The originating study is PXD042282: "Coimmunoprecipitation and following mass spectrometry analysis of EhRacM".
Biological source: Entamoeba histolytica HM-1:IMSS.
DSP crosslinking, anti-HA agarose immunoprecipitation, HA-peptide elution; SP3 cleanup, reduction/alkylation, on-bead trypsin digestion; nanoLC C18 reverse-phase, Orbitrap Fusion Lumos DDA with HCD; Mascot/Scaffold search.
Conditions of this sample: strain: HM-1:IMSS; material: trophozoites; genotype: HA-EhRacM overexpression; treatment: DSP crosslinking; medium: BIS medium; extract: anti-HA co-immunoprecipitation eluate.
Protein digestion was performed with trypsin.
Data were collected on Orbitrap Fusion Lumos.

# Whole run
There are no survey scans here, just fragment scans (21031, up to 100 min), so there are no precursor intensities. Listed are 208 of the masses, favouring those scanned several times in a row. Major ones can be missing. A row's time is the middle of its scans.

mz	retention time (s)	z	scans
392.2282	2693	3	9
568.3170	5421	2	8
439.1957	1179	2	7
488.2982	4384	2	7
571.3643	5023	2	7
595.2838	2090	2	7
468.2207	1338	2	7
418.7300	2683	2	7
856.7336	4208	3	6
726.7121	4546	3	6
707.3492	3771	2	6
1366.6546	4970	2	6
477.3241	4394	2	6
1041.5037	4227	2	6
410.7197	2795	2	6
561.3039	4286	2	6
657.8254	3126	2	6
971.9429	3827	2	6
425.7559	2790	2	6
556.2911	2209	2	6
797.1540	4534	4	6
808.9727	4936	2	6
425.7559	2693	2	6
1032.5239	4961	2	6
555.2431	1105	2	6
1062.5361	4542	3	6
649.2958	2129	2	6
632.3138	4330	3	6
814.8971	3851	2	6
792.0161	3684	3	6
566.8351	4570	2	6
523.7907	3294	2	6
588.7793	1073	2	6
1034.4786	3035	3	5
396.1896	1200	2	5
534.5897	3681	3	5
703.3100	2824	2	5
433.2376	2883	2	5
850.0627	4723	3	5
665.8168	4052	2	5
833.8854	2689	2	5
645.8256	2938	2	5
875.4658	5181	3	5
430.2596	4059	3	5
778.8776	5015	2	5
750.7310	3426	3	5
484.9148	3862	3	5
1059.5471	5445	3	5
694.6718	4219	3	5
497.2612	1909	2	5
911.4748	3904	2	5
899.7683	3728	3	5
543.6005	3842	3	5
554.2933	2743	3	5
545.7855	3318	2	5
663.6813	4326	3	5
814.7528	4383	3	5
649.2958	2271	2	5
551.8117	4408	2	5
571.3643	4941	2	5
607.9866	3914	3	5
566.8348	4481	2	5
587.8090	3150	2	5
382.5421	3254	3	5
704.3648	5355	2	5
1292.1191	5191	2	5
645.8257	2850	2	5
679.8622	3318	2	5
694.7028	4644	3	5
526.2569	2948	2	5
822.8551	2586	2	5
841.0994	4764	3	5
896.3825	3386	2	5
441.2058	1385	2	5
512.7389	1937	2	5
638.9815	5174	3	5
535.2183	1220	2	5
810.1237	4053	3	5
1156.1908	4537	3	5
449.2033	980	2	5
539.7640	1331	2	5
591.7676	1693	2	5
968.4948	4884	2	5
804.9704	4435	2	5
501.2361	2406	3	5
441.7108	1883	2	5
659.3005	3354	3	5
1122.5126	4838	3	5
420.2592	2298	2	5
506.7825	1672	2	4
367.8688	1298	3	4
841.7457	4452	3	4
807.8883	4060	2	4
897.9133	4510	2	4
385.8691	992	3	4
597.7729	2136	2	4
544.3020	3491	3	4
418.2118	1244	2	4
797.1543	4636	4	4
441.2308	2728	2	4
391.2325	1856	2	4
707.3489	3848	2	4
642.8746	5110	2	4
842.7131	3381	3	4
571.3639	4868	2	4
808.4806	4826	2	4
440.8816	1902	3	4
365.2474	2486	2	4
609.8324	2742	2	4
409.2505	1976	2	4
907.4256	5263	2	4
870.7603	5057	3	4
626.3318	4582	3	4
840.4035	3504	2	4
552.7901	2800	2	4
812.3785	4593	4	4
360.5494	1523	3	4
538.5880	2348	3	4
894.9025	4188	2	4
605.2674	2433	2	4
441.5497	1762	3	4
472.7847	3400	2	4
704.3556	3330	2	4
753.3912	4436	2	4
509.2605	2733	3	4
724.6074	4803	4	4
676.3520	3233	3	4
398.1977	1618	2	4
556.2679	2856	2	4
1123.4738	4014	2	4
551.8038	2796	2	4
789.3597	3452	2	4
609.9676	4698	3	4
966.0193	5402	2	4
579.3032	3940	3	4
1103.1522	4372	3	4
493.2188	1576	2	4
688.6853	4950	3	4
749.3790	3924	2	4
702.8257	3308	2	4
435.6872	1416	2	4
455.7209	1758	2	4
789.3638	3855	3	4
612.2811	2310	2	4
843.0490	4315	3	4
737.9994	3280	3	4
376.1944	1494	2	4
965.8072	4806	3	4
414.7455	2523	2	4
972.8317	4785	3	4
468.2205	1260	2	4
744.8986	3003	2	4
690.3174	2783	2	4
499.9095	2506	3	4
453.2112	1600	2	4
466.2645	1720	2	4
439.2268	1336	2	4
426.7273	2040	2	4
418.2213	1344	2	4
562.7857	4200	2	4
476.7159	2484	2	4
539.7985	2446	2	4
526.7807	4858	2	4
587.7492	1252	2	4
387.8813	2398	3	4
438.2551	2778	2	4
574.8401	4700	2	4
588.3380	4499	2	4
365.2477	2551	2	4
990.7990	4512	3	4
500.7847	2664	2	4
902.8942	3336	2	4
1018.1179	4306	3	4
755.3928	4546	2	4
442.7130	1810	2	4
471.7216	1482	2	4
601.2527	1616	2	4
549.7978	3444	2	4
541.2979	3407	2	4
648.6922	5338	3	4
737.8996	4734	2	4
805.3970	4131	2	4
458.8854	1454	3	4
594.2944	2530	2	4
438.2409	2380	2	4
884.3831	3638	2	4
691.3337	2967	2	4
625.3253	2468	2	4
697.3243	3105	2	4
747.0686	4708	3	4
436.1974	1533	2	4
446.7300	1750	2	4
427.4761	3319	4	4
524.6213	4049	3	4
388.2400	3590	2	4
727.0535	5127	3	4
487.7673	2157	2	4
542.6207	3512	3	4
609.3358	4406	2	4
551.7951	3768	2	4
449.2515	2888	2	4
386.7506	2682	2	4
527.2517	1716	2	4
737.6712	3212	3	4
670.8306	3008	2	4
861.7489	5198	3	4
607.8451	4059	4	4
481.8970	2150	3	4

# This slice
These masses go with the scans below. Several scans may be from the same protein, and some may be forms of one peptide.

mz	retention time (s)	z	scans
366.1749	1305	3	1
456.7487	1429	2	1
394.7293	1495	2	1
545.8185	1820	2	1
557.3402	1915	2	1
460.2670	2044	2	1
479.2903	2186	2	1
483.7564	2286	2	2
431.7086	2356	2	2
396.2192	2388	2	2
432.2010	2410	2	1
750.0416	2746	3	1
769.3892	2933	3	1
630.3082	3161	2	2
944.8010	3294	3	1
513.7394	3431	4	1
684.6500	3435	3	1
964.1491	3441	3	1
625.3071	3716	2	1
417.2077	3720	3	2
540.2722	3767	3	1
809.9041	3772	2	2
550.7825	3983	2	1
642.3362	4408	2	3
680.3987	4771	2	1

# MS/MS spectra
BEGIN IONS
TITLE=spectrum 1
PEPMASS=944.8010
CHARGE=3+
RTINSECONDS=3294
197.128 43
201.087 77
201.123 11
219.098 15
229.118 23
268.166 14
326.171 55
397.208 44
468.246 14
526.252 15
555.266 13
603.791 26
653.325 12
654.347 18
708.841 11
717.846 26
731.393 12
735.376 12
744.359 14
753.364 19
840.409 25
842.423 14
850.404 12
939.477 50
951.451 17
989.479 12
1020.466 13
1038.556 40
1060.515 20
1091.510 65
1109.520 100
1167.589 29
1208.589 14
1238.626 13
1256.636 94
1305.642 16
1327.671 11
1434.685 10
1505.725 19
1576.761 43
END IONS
Ion assignments: 219.098 = y2 +EA, 731.393 = y7, 989.479 = y9 +EE, 1060.515 = y10 +A, 1256.636 = y12 +PV, 1327.671 = y13 +A, 735.376 = b6, 850.404 = b7 +D, 951.451 = b8 +T, 1109.520 = b10 +SA, 555.266 = b10^2, 603.791 = b11^2 +P, 1305.642 = b12 +V, 653.325 = b12^2, 1434.685 = b13 +E, 717.846 = b13^2, 1505.725 = b14 +A, 753.364 = b14^2, 1576.761 = b15 +A, 1208.589 = b23^2, 201.087 = y2-H2O, 842.423 = y8-H2O, 1238.626 = y12-H2O, 1020.466 = b9-H2O, 1091.510 = b10-H2O, 708.841 = b13-H2O^2, 744.359 = b14-H2O^2, 197.128 = internal PV, 201.123 = internal LD-CO, 229.118 = internal LD, 268.166 = internal APV, 326.171 = internal PVE, 397.208 = internal APVE, 468.246 = internal PVEAA, 526.252 = internal PVAEE, 654.347 = internal PVAEEK
Top candidate: LLDQHQDTSAPVEAAPVAEEKGEVVEA
How sure: confident

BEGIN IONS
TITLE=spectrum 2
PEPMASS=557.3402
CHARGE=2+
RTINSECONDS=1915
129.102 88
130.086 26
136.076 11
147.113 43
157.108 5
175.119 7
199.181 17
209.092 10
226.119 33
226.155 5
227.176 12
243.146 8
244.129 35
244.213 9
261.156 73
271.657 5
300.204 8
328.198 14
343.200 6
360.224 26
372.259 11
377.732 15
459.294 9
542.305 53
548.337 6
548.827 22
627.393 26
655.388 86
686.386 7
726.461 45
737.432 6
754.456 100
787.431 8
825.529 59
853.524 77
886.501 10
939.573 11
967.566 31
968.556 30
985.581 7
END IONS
Ion assignments: 147.113 = y1 +K, 261.156 = y2 +N, 360.224 = y3 +V, 459.294 = y4 +V, 542.305 = b5, 271.657 = b5^2, 655.388 = b6 +I, 328.198 = b6^2, 754.456 = b7 +V, 377.732 = b7^2, 853.524 = b8 +V, 967.566 = b9 +N, 129.102 = y1-H2O, 130.086 = y1-NH3, 243.146 = y2-H2O, 244.129 = y2-NH3, 343.200 = y3-NH3, 737.432 = b7-NH3, 627.393 = a6, 726.461 = a7, 825.529 = a8, 939.573 = a9, 548.337 = prec-H2O^2, 548.827 = prec-NH3^2
Top candidate: RTVGQIVVNK
How sure: confident

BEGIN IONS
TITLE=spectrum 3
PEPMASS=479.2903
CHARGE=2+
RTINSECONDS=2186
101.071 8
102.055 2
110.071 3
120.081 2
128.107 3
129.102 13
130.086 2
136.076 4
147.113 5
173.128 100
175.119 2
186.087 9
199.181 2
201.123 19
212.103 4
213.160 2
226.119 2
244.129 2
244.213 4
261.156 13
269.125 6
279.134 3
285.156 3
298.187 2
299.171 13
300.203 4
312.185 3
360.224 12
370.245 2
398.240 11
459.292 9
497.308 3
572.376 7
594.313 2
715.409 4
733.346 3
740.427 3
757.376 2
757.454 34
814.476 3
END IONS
Compared with scan 2, the neutral mass is about 156.10 Da lighter. The peaks in common include scan 2's y1, y2, y3 and y4.
Ion assignments: 147.113 = y1 +K, 261.156 = y2 +N, 360.224 = y3 +V, 459.292 = y4 +V, 572.376 = y5 +I, 757.454 = y7 +GQ, 201.123 = b2 +TV, 129.102 = y1-H2O, 130.086 = y1-NH3, 244.129 = y2-NH3, 740.427 = y7-NH3, 173.128 = a2, 186.087 = internal GQ, 213.160 = internal IV, 285.156 = internal VGQ, 299.171 = internal GQI, 398.240 = internal VGQI, 101.071 = imm Q
Top candidate: TVGQIVVNK
How sure: confident

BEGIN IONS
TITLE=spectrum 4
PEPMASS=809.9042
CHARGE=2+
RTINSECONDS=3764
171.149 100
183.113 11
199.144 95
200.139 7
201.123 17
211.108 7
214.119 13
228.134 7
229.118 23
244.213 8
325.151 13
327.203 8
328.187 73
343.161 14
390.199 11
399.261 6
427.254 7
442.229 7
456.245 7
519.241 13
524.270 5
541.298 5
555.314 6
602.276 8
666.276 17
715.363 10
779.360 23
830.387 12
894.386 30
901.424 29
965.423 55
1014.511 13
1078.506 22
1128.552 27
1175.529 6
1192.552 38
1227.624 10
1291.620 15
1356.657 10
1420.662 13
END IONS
Ion assignments: 390.199 = y3 +NEK, 519.241 = y4 +E, 666.276 = y5 +M(ox), 779.360 = y6 +L, 894.386 = y7 +D, 965.423 = y8 +A, 1078.506 = y9 +L, 1192.552 = y10 +N, 1291.620 = y11 +V, 1420.662 = y12 +E, 199.144 = b2 +VV, 328.187 = b3 +E, 427.254 = b4 +V, 541.298 = b5 +N, 602.276 = y5-CH4SO, 715.363 = y6-CH4SO, 830.387 = y7-CH4SO, 901.424 = y8-CH4SO, 1014.511 = y9-CH4SO, 1128.552 = y10-CH4SO, 1175.529 = y10-NH3, 1227.624 = y11-CH4SO, 1356.657 = y12-CH4SO, 524.270 = b5-NH3, 171.149 = a2, 399.261 = a4, 200.139 = internal NL-CO, 201.123 = internal VE-CO, 211.108 = internal VE-H2O, 214.119 = internal VN, 228.134 = internal NL, 229.118 = internal VE, 325.151 = internal EVN-H2O, 327.203 = internal VNL, 343.161 = internal EVN, 442.229 = internal VEVN, 456.245 = internal EVNL
Top candidate: VVEVNLADLM(ox)ENEK
How sure: confident

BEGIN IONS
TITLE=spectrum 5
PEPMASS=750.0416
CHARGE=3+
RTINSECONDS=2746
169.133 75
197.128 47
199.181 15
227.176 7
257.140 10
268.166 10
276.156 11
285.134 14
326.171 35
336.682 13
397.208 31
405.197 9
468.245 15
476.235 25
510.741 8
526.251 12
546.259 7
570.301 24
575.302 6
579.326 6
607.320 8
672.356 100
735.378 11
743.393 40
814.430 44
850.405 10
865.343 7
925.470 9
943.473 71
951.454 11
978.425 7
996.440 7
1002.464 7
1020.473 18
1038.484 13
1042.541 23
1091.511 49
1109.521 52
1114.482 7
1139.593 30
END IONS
Against scan 1, this peptide measures about 584.28 Da lighter. The peaks in common include scan 1's b6, b7, b8 and b10. Moved by the same mass: scan 1's y9 to 405.197 (y3 here), y10 to 476.235 (y4 here), y12 to 672.356 (y6 here), y13 to 743.393 (y7 here).
Ion assignments: 276.156 = y2 +EK, 405.197 = y3 +E, 476.235 = y4 +A, 575.302 = y5 +V, 672.356 = y6 +P, 336.682 = y6^2, 743.393 = y7 +A, 814.430 = y8 +A, 943.473 = y9 +E, 1042.541 = y10 +V, 1139.593 = y11 +P, 570.301 = y11^2, 227.176 = b2 +LL, 607.320 = b5 +DQH, 735.378 = b6 +Q, 850.405 = b7 +D, 951.454 = b8 +T, 1038.484 = b9 +S, 1109.521 = b10 +A, 925.470 = y9-H2O, 1002.464 = y19-H2O^2, 1020.473 = b9-H2O, 510.741 = b9-H2O^2, 1091.511 = b10-H2O, 546.259 = b10-H2O^2, 199.181 = a2, 579.326 = a5, 169.133 = internal PV-CO, 197.128 = internal PV, 268.166 = internal APV, 326.171 = internal PVE, 397.208 = internal APVE, 468.245 = internal PVEAA, 526.251 = internal PVAEE
Top candidate: LLDQHQDTSAPVEAAPVAEEK
How sure: confident

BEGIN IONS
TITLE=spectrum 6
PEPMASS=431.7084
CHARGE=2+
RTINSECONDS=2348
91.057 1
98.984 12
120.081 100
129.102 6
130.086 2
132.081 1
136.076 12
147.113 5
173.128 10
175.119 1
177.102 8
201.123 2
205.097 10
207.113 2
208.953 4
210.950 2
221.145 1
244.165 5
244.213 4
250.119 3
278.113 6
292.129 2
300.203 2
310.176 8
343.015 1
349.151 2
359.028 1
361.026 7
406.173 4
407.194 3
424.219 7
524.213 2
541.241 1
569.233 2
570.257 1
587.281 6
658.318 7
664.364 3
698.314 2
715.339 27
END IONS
Ion assignments: 147.113 = y1 +K, 310.176 = y2 +Y, 424.219 = y3 +N, 587.281 = y4 +Y, 658.318 = y5 +A, 715.339 = y6 +G, 205.097 = b2 +FG, 129.102 = y1-H2O, 130.086 = y1-NH3, 407.194 = y3-NH3, 570.257 = y4-NH3, 698.314 = y6-NH3, 177.102 = a2, 250.119 = internal YN-CO, 278.113 = internal YN, 292.129 = internal GAY, 349.151 = internal AYN, 406.173 = internal GAYN, 120.081 = imm F, 136.076 = imm Y
Top candidate: FGAYNYK
How sure: confident

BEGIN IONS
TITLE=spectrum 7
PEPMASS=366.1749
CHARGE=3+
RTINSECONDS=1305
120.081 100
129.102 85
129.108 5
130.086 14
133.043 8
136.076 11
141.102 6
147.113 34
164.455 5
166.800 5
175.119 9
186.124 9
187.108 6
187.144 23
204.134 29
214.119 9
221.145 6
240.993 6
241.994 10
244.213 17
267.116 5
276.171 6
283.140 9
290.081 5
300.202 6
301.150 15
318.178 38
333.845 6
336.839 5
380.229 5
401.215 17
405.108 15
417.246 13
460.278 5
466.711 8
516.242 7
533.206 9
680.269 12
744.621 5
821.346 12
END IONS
Ion assignments: 147.113 = y1 +K, 204.134 = y2 +G, 318.178 = y3 +N, 417.246 = y4 +V, 821.346 = y7 +C(cam)ED, 276.171 = b2 +FK, 680.269 = b5 +C(cam)ED, 129.102 = y1-H2O, 130.086 = y1-NH3, 186.124 = y2-H2O, 187.108 = y2-NH3, 301.150 = y3-NH3, 466.711 = y8-NH3^2, 214.119 = internal VN, 290.081 = internal C(cam)E, 405.108 = internal C(cam)ED, 533.206 = internal KC(cam)ED, 120.081 = imm F, 133.043 = imm C(cam)
Top candidate: FKC(cam)EDVNGK
How sure: confident

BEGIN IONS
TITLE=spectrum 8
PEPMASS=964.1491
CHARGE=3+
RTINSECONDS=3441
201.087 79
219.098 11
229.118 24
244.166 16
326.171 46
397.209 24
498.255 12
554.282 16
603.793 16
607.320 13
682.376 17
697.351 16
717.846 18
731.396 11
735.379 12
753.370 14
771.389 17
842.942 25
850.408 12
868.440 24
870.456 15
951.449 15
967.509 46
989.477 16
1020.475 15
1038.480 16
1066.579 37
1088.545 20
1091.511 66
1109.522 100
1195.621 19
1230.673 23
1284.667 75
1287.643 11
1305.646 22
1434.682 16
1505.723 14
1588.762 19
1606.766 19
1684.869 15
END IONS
Ion assignments: 219.098 = y2 +EA, 731.396 = y7, 989.477 = y9 +EE, 1088.545 = y10 +V, 1284.667 = y12 +PV, 1684.869 = y16, 842.942 = y16^2, 607.320 = b5, 735.379 = b6 +Q, 850.408 = b7 +D, 951.449 = b8 +T, 1038.480 = b9 +S, 1109.522 = b10 +A, 603.793 = b11^2 +P, 1305.646 = b12 +V, 1434.682 = b13 +E, 717.846 = b13^2, 1505.723 = b14 +A, 753.370 = b14^2, 1606.766 = b15 +T, 201.087 = y2-H2O, 1020.475 = b9-H2O, 1091.511 = b10-H2O, 1287.643 = b12-H2O, 1588.762 = b15-H2O, 229.118 = internal LD, 326.171 = internal PVE, 397.209 = internal APVE, 498.255 = internal PVEAT, 554.282 = internal PVVEE, 682.376 = internal PVVEEK
Top candidate: LLDQHQDTSAPVEATPVVEEKGEVVEA
How sure: confident

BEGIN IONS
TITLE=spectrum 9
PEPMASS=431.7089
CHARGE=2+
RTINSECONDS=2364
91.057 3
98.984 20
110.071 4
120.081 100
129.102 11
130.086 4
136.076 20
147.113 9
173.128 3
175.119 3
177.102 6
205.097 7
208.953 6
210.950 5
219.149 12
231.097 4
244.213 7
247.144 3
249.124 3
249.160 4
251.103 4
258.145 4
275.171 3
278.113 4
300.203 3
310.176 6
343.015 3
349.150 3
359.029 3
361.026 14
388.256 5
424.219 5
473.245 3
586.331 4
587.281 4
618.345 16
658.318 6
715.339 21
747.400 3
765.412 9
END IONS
Same precursor as scan 6 and at about the same time. The peaks in common include that scan's b2, y1, y2, y3, y4, y5 and y6.
Ion assignments: 147.113 = y1 +K, 310.176 = y2 +Y, 424.219 = y3 +N, 587.281 = y4 +Y, 658.318 = y5 +A, 715.339 = y6 +G, 205.097 = b2 +FG, 129.102 = y1-H2O, 130.086 = y1-NH3, 177.102 = a2, 278.113 = internal YN, 349.150 = internal AYN, 120.081 = imm F, 136.076 = imm Y
Top candidate: FGAYNYK
How sure: confident

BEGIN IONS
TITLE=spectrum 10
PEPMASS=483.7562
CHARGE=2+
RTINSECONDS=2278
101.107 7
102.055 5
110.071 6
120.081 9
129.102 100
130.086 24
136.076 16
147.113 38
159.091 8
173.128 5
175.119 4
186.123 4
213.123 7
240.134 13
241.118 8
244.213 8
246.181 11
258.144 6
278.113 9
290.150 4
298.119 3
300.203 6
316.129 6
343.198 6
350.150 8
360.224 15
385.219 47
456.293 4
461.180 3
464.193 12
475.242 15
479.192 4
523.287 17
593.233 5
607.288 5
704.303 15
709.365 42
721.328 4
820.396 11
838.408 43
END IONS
Ion assignments: 147.113 = y1 +K, 246.181 = y2 +V, 360.224 = y3 +N, 523.287 = y4 +Y, 709.365 = y5 +W, 838.408 = y6 +E, 258.144 = b2 +KE, 607.288 = b4 +WY, 721.328 = b5 +N, 820.396 = b6 +V, 129.102 = y1-H2O, 130.086 = y1-NH3, 343.198 = y3-NH3, 240.134 = b2-H2O, 241.118 = b2-NH3, 704.303 = b5-NH3, 101.107 = a1, 475.242 = prec-NH3^2, 278.113 = internal YN, 298.119 = internal EW-H2O, 316.129 = internal EW, 350.150 = internal WY, 461.180 = internal EWY-H2O, 464.193 = internal WYN, 479.192 = internal EWY, 593.233 = internal EWYN, 102.055 = imm E, 136.076 = imm Y, 159.091 = imm W
Top candidate: KEWYNVK
How sure: confident

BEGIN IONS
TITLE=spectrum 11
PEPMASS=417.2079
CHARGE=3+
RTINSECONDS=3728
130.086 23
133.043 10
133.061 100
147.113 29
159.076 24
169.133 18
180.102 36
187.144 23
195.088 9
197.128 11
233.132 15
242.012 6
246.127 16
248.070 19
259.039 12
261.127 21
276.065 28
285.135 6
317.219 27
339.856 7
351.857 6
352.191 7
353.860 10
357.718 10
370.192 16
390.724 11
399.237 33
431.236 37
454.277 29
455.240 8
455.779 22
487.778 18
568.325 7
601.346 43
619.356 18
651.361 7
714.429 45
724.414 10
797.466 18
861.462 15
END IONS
Ion assignments: 147.113 = y1 +K, 317.219 = y3 +GL, 454.277 = y4 +H, 601.346 = y5 +F, 714.429 = y6 +I, 357.718 = y6^2, 861.462 = y7 +M(ox), 431.236 = y7^2, 487.778 = y8^2 +L, 276.065 = b2 +DC(cam), 130.086 = y1-NH3, 797.466 = y7-CH4SO, 399.237 = y7-CH4SO^2, 455.779 = y8-CH4SO^2, 248.070 = a2, 455.240 = internal IFHG, 133.043 = imm C(cam)
Top candidate: DC(cam)LM(ox)IFHGLK
How sure: confident

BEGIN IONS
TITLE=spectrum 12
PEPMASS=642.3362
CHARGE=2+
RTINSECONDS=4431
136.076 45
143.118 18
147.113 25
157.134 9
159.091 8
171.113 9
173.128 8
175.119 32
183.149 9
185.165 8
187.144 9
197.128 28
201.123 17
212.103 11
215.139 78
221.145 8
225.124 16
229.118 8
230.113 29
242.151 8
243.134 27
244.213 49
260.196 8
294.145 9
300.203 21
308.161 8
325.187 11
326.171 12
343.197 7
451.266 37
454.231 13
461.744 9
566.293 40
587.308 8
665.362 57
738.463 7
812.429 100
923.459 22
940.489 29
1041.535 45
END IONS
Ion assignments: 175.119 = y1 +R, 451.266 = y3 +YL, 566.293 = y4 +D, 665.362 = y5 +V, 812.429 = y6 +F, 940.489 = y7 +Q, 1041.535 = y8 +T, 243.134 = b2 +EL, 923.459 = y7-NH3, 461.744 = y7-H2O^2, 225.124 = b2-H2O, 326.171 = b3-H2O, 454.231 = b4-H2O, 215.139 = a2, 212.103 = internal TQ-H2O, 230.113 = internal TQ, 325.187 = internal LTQ-H2O, 343.197 = internal LTQ, 136.076 = imm Y
Top candidate: ELTQFVDYLR
How sure: confident

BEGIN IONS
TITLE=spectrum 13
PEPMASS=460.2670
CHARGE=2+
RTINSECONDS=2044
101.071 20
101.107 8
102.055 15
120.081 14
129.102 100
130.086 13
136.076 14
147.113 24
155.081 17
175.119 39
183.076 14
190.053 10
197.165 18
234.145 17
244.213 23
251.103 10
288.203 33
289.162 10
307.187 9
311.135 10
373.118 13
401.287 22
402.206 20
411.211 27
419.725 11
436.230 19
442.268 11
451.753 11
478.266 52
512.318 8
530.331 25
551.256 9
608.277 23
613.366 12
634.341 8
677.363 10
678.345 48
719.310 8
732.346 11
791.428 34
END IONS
Ion assignments: 147.113 = y1 +K, 234.145 = y2 +S, 478.266 = y4 +PF, 678.345 = y6 +AE, 791.428 = y7 +I, 442.268 = b4, 129.102 = y1-H2O, 130.086 = y1-NH3, 101.107 = a1, 451.753 = prec-NH3^2, 102.055 = imm E, 120.081 = imm F
Top candidate: KIAEPFSK
How sure: confident

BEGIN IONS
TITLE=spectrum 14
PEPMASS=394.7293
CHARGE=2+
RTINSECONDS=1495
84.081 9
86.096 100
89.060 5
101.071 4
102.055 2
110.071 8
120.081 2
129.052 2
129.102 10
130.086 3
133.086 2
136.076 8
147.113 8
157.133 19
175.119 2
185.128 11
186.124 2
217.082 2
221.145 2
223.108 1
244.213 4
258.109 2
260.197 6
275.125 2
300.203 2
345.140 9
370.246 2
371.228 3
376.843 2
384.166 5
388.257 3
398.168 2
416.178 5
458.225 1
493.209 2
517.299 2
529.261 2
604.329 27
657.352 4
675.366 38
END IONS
Ion assignments: 147.113 = y1 +K, 260.197 = y2 +L, 388.257 = y3 +Q, 517.299 = y4 +E, 604.329 = y5 +S, 675.366 = y6 +A, 185.128 = b2 +IA, 529.261 = b5 +SEQ, 129.102 = y1-H2O, 130.086 = y1-NH3, 370.246 = y3-H2O, 371.228 = y3-NH3, 657.352 = y6-H2O, 157.133 = a2, 217.082 = internal SE, 258.109 = internal EQ, 345.140 = internal SEQ, 416.178 = internal ASEQ, 458.225 = internal SEQL, 84.081 = imm K-NH3, 86.096 = imm L/I, 101.071 = imm Q, 102.055 = imm E
Top candidate: IASEQLK
How sure: confident

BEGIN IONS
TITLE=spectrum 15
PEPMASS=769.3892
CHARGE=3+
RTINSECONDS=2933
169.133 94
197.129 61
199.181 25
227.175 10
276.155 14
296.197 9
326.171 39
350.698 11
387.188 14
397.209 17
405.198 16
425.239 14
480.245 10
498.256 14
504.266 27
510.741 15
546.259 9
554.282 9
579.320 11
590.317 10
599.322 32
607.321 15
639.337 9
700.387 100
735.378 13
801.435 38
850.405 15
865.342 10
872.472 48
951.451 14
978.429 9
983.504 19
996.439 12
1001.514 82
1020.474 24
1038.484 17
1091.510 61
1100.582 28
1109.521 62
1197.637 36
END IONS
Compared with scan 8, this peptide measures about 584.28 Da lighter. Recurring here: that scan's b5, b6, b7, b8, b9 and b10. Shifted by that mass: scan 8's y9 to 405.198 (y3 here), y10 to 504.266 (y4 here), y12 to 700.387 (y6 here), y16 to 1100.582 (y10 here).
Ion assignments: 276.155 = y2 +EK, 405.198 = y3 +E, 504.266 = y4 +V, 700.387 = y6 +PV, 350.698 = y6^2, 801.435 = y7 +T, 872.472 = y8 +A, 1001.514 = y9 +E, 1100.582 = y10 +V, 1197.637 = y11 +P, 599.322 = y11^2, 227.175 = b2 +LL, 607.321 = b5 +DQH, 735.378 = b6 +Q, 850.405 = b7 +D, 951.451 = b8 +T, 1038.484 = b9 +S, 1109.521 = b10 +A, 387.188 = y3-H2O, 983.504 = y9-H2O, 590.317 = y11-H2O^2, 1020.474 = b9-H2O, 510.741 = b9-H2O^2, 1091.510 = b10-H2O, 546.259 = b10-H2O^2, 199.181 = a2, 579.320 = a5, 169.133 = internal PV-CO, 197.129 = internal PV, 296.197 = internal PVV, 326.171 = internal PVE, 397.209 = internal APVE, 425.239 = internal PVVE, 498.256 = internal PVEAT, 554.282 = internal PVVEE
Top candidate: LLDQHQDTSAPVEATPVVEEK
How sure: confident

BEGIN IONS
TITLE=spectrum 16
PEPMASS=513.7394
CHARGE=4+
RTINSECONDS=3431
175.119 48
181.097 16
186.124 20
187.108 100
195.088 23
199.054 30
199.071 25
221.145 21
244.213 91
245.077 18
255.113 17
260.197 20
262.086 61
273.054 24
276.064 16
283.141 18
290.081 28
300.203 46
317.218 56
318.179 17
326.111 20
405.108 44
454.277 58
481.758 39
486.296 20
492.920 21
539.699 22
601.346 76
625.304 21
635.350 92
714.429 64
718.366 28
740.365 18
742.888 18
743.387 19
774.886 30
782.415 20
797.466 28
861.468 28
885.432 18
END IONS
Compared with scan 11, the neutral mass is about 802.33 Da heavier. Recurring here: that scan's y3, y4, y5, y6 and y7.
Ion assignments: 260.197 = y2 +LK, 317.218 = y3 +G, 454.277 = y4 +H, 601.346 = y5 +F, 714.429 = y6 +I, 861.468 = y7 +M(ox), 625.304 = y10^2 +DC(cam)L, 774.886 = y13^2 +NGK, 290.081 = b2 +C(cam)E, 405.108 = b3 +D, 539.699 = b9^2, 797.466 = y7-CH4SO, 742.888 = y13-CH4SO^2, 262.086 = a2, 743.387 = y13-CH4SO^2 iso1
Top candidate: C(cam)EDVNGKDC(cam)LM(ox)IFHGLK
How sure: confident

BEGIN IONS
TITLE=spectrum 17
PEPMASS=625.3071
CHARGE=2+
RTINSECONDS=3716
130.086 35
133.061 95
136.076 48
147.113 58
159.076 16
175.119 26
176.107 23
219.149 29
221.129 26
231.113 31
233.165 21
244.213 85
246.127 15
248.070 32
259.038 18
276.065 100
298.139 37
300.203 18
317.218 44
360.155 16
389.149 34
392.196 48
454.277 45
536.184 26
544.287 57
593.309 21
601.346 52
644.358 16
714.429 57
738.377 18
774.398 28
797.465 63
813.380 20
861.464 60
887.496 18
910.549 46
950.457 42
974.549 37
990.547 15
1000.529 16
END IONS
Same neutral mass as scan 11, in a different charge state and at about the same time. The peaks in common include that scan's b2, y1, y3, y4, y5, y6 and y7.
Ion assignments: 147.113 = y1 +K, 317.218 = y3 +GL, 454.277 = y4 +H, 601.346 = y5 +F, 714.429 = y6 +I, 861.464 = y7 +M(ox), 974.549 = y8 +L, 276.065 = b2 +DC(cam), 389.149 = b3 +L, 536.184 = b4 +M(ox), 130.086 = y1-NH3, 797.465 = y7-CH4SO, 910.549 = y8-CH4SO, 248.070 = a2, 593.309 = prec-CH4SO^2
Top candidate: DC(cam)LM(ox)IFHGLK
How sure: confident

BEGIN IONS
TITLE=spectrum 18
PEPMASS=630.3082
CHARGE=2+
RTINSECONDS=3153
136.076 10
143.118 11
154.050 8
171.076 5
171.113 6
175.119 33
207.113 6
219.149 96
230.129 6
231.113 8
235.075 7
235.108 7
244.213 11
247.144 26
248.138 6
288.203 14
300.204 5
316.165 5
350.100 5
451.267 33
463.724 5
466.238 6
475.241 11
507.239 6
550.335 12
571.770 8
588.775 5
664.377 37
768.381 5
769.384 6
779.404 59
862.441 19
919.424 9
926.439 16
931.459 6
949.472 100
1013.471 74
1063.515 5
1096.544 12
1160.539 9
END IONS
Ion assignments: 175.119 = y1 +R, 288.203 = y2 +I, 451.267 = y3 +Y, 550.335 = y4 +V, 664.377 = y5 +N, 779.404 = y6 +D, 926.439 = y7 +M(ox), 463.724 = y7^2, 1013.471 = y8 +S, 507.239 = y8^2, 1160.539 = y9 +F, 247.144 = b2 +VF, 862.441 = y7-CH4SO, 949.472 = y8-CH4SO, 475.241 = y8-CH4SO^2, 1096.544 = y9-CH4SO, 571.770 = y9-H2O^2, 316.165 = b3-H2O, 219.149 = a2, 207.113 = internal FS-CO, 235.075 = internal SM(ox), 235.108 = internal FS, 350.100 = internal SM(ox)D, 136.076 = imm Y
Top candidate: VFSM(ox)DNVYIR
How sure: confident

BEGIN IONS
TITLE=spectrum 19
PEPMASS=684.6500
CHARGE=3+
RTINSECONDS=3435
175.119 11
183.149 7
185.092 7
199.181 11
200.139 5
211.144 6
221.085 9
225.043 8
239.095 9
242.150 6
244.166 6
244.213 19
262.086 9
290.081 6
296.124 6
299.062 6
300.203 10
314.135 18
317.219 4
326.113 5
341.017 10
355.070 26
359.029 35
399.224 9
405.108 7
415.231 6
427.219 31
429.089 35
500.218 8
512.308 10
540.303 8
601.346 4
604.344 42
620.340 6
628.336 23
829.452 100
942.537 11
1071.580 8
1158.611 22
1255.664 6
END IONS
The same neutral mass as scan 16, in a different charge state and at about the same time. Shared peaks include scan 16's b2, b3, y3 and y5.
Ion assignments: 317.219 = y3 +GLK, 601.346 = y5 +FH, 290.081 = b2 +C(cam)E, 405.108 = b3 +D, 262.086 = a2
Top candidate: C(cam)EDVNGKDC(cam)LM(ox)IFHGLK
How sure: fairly confident
Another precursor seems to contribute: IPSELPTGLTQGR, 2+, precursor 684.88. Ions: 175.119 = y1, 211.144 = b2, 427.219 = b4, 540.303 = b5, 829.452 = y8, 942.537 = y9, 1071.580 = y10, 1158.611 = y11, 1255.664 = y12

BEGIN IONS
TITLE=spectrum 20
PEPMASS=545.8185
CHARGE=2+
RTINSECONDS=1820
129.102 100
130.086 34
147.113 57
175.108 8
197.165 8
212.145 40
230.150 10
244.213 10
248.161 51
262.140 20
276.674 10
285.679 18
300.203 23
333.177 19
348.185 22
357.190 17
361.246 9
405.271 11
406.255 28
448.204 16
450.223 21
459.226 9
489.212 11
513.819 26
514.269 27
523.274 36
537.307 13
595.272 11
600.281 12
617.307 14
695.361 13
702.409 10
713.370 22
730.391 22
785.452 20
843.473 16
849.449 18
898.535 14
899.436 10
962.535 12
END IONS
Ion assignments: 147.113 = y1 +K, 248.161 = y2 +T, 361.246 = y3 +I, 702.409 = y6 +NNL, 849.449 = y7 +M(ox), 962.535 = y8 +I, 617.307 = b5, 730.391 = b6 +L, 843.473 = b7 +I, 129.102 = y1-H2O, 130.086 = y1-NH3, 230.150 = y2-H2O, 785.452 = y7-CH4SO, 898.535 = y8-CH4SO, 600.281 = b5-NH3, 713.370 = b6-NH3, 357.190 = b6-NH3^2, 513.819 = prec-CH4SO^2, 537.307 = prec-NH3^2, 489.212 = internal IM(ox)NN
Top candidate: KIM(ox)NNLITK
How sure: confident

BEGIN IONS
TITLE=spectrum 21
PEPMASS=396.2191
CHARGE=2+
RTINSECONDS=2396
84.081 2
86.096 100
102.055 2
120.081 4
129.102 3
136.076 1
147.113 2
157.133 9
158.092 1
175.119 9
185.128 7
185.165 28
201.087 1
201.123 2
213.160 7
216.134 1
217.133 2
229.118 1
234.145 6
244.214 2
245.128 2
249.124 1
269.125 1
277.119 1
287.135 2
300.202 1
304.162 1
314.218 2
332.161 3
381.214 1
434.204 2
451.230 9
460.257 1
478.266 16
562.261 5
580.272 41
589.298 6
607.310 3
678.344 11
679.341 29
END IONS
Compared with scan 13, this peptide measures about 128.10 Da lighter. Shared peaks include that scan's y1, y2, y4 and y6.
Ion assignments: 147.113 = y1 +K, 234.145 = y2 +S, 381.214 = y3 +F, 478.266 = y4 +P, 607.310 = y5 +E, 304.162 = y5^2, 678.344 = y6 +A, 185.128 = b2 +IA, 129.102 = y1-H2O, 216.134 = y2-H2O, 460.257 = y4-H2O, 589.298 = y5-H2O, 157.133 = a2, 201.087 = internal AE, 217.133 = internal PF-CO, 245.128 = internal PF, 332.161 = internal PFS, 84.081 = imm K-NH3, 86.096 = imm L/I, 102.055 = imm E, 120.081 = imm F
Top candidate: IAEPFSK
How sure: confident

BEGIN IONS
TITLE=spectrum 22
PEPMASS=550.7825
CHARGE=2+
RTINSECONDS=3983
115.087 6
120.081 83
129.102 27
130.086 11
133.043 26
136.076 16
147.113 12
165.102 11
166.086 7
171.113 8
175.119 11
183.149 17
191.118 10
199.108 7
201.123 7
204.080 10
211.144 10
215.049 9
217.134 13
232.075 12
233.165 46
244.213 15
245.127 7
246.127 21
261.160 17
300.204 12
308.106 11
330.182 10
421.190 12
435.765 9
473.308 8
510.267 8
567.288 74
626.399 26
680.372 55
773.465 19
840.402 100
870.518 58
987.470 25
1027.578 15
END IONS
Ion assignments: 175.119 = y1 +R, 510.267 = y4 +FTS, 567.288 = y5 +G, 680.372 = y6 +I, 840.402 = y7 +C(cam), 987.470 = y8 +F, 261.160 = b2 +IF, 421.190 = b3 +C(cam), 245.127 = y2-NH3, 233.165 = a2, 171.113 = internal IG, 308.106 = internal FC(cam), 120.081 = imm F, 133.043 = imm C(cam)
Top candidate: IFC(cam)IGFTSR
How sure: confident

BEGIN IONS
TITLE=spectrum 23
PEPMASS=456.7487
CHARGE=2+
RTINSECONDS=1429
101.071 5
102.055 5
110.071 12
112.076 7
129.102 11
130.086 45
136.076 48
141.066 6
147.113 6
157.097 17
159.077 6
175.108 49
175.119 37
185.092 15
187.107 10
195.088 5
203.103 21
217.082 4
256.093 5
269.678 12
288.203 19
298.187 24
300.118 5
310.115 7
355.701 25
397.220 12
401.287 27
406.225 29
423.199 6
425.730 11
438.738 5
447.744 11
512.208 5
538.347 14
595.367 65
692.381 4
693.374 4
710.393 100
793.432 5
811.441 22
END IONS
Ion assignments: 175.119 = y1 +R, 288.203 = y2 +I, 401.287 = y3 +L, 538.347 = y4 +H, 269.678 = y4^2, 595.367 = y5 +G, 298.187 = y5^2, 710.393 = y6 +D, 355.701 = y6^2, 811.441 = y7 +T, 406.225 = y7^2, 203.103 = b2 +TT, 512.208 = b5 +DGH, 692.381 = y6-H2O, 693.374 = y6-NH3, 793.432 = y7-H2O, 397.220 = y7-H2O^2, 185.092 = b2-H2O, 300.118 = b3-H2O, 175.108 = a2, 447.744 = prec-H2O^2, 195.088 = internal GH, 217.082 = internal TD, 310.115 = internal DGH, 423.199 = internal DGHL, 110.071 = imm H
Top candidate: TTDGHLIR
How sure: confident

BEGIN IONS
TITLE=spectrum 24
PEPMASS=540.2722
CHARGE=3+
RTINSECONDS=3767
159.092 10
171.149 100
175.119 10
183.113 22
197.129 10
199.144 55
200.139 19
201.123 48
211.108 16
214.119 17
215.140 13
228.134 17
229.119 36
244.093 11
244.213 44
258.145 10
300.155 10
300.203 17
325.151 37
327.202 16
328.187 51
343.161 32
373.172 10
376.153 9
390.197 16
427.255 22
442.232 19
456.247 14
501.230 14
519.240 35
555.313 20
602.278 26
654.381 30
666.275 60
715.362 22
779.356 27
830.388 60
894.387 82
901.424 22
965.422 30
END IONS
The same neutral mass as scan 4, at another charge and at about the same time. Shared peaks include scan 4's b3, b4, y3, y4, y5, y6, y7 and y8.
Ion assignments: 390.197 = y3 +NEK, 519.240 = y4 +E, 666.275 = y5 +M(ox), 779.356 = y6 +L, 894.387 = y7 +D, 965.422 = y8 +A, 199.144 = b2 +VV, 328.187 = b3 +E, 427.255 = b4 +V, 654.381 = b6 +NL, 258.145 = y2-H2O, 373.172 = y3-NH3, 501.230 = y4-H2O, 602.278 = y5-CH4SO, 715.362 = y6-CH4SO, 830.388 = y7-CH4SO, 901.424 = y8-CH4SO, 171.149 = a2, 200.139 = internal NL-CO, 201.123 = internal VE-CO, 211.108 = internal VE-H2O, 214.119 = internal VN, 228.134 = internal NL, 229.119 = internal VE, 244.093 = internal EN, 300.155 = internal LAD, 325.151 = internal EVN-H2O, 327.202 = internal VNL, 343.161 = internal EVN, 376.153 = internal DLM(ox), 442.232 = internal VEVN, 456.247 = internal EVNL
Top candidate: VVEVNLADLM(ox)ENEK
How sure: confident

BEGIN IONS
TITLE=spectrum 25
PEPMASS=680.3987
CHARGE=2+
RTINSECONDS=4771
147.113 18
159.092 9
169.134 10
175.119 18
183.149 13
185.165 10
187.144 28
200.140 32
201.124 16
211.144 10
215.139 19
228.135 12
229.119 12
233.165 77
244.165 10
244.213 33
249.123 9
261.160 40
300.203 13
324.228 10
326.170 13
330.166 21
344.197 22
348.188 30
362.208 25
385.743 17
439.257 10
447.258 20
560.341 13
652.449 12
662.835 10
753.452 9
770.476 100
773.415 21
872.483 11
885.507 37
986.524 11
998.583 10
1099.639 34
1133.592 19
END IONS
Ion assignments: 147.113 = y1 +K, 348.188 = y3 +NS, 447.258 = y4 +V, 560.341 = y5 +L, 770.476 = y7 +PL, 385.743 = y7^2, 885.507 = y8 +D, 998.583 = y9 +L, 1099.639 = y10 +T, 261.160 = b2 +LF, 362.208 = b3 +T, 753.452 = y7-NH3, 344.197 = b3-H2O, 233.165 = a2, 183.149 = internal PL-CO, 187.144 = internal TL-CO, 201.124 = internal LD-CO, 211.144 = internal PL, 215.139 = internal TL, 229.119 = internal LD, 249.123 = internal FT, 324.228 = internal PLL, 326.170 = internal LDP, 330.166 = internal TLD, 439.257 = internal LDPL
Top candidate: LFTLDPLLVNSK
How sure: confident

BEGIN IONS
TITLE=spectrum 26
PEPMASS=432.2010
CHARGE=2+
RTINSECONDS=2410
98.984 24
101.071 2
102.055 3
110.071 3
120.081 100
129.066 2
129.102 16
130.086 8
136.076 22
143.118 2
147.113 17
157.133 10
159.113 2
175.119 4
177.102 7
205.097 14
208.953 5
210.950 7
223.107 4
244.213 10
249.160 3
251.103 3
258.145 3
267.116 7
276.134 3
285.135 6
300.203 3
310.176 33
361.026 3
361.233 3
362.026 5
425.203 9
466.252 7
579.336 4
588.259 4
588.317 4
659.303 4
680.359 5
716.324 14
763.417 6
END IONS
Against scan 9, the neutral mass is about 0.98 Da heavier. Shared peaks include that scan's b2, y1 and y2. Moved by the same mass: scan 9's y3 to 425.203, y5 to 659.303, y6 to 716.324.
Ion assignments: 147.113 = y1 +K, 310.176 = y2 +Y, 425.203 = y3 +N(deam), 659.303 = y5 +AY, 716.324 = y6 +G, 205.097 = b2 +FG, 276.134 = b3 +A, 129.102 = y1-H2O, 130.086 = y1-NH3, 177.102 = a2, 101.071 = internal GA-CO, 129.066 = internal GA, 120.081 = imm F, 136.076 = imm Y
Top candidate: FGAYN(deam)YK
How sure: confident

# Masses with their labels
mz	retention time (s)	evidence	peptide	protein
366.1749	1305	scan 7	FKC(cam)EDVNGK	Small ribosomal subunit protein eS1 (C4M609)
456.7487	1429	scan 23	TTDGHLIR	Small ribosomal subunit protein eS1 (C4M609)
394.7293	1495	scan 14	IASEQLK	Small ribosomal subunit protein eS1 (C4M609)
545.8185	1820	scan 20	KIM(ox)NNLITK	Small ribosomal subunit protein eS1 (C4M609)
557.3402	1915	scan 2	RTVGQIVVNK	Small ribosomal subunit protein eS1 (C4M609)
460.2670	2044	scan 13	KIAEPFSK	Small ribosomal subunit protein eS1 (C4M609)
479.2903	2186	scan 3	TVGQIVVNK	Small ribosomal subunit protein eS1 (C4M609)
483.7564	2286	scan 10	KEWYNVK	Small ribosomal subunit protein eS1 (C4M609)
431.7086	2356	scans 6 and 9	FGAYNYK	Small ribosomal subunit protein eS1 (C4M609)
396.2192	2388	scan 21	IAEPFSK	Small ribosomal subunit protein eS1 (C4M609)
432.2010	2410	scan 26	FGAYN(deam)YK	Small ribosomal subunit protein eS1 (C4M609)
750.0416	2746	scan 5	LLDQHQDTSAPVEAAPVAEEK	Small ribosomal subunit protein eS1 (C4M609)
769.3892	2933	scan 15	LLDQHQDTSAPVEATPVVEEK	a variant or close relative of Small ribosomal subunit protein eS1 (C4M609)
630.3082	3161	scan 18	VFSM(ox)DNVYIR	Small ribosomal subunit protein eS1 (C4M609)
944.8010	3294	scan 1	LLDQHQDTSAPVEAAPVAEEKGEVVEA	Small ribosomal subunit protein eS1 (C4M609)
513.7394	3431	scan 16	C(cam)EDVNGKDC(cam)LM(ox)IFHGLK	Small ribosomal subunit protein eS1 (C4M609)
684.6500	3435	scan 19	C(cam)EDVNGKDC(cam)LM(ox)IFHGLK	Small ribosomal subunit protein eS1 (C4M609)
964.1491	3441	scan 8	LLDQHQDTSAPVEATPVVEEKGEVVEA	a variant or close relative of Small ribosomal subunit protein eS1 (C4M609)
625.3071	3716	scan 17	DC(cam)LM(ox)IFHGLK	Small ribosomal subunit protein eS1 (C4M609)
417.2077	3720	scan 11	DC(cam)LM(ox)IFHGLK	Small ribosomal subunit protein eS1 (C4M609)
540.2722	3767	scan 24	VVEVNLADLM(ox)ENEK	Small ribosomal subunit protein eS1 (C4M609)
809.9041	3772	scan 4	VVEVNLADLM(ox)ENEK	Small ribosomal subunit protein eS1 (C4M609)
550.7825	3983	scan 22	IFC(cam)IGFTSR	Small ribosomal subunit protein eS1 (C4M609)
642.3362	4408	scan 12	ELTQFVDYLR	Small ribosomal subunit protein eS1 (C4M609)
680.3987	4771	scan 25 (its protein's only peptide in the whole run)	LFTLDPLLVNSK	Meiosis-specific nuclear structural protein (C4LZN7) (rests on one peptide)

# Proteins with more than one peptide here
- Scans 1, 2, 3, 4, 5, 6, 7, 8, 9, 10, 11, 12, 13, 14, 15, 16, 17, 18, 19, 20, 21, 22, 23, 24 and 26: 20 peptides of Small ribosomal subunit protein eS1 (EHI_065270, C4M609) or of its close relatives.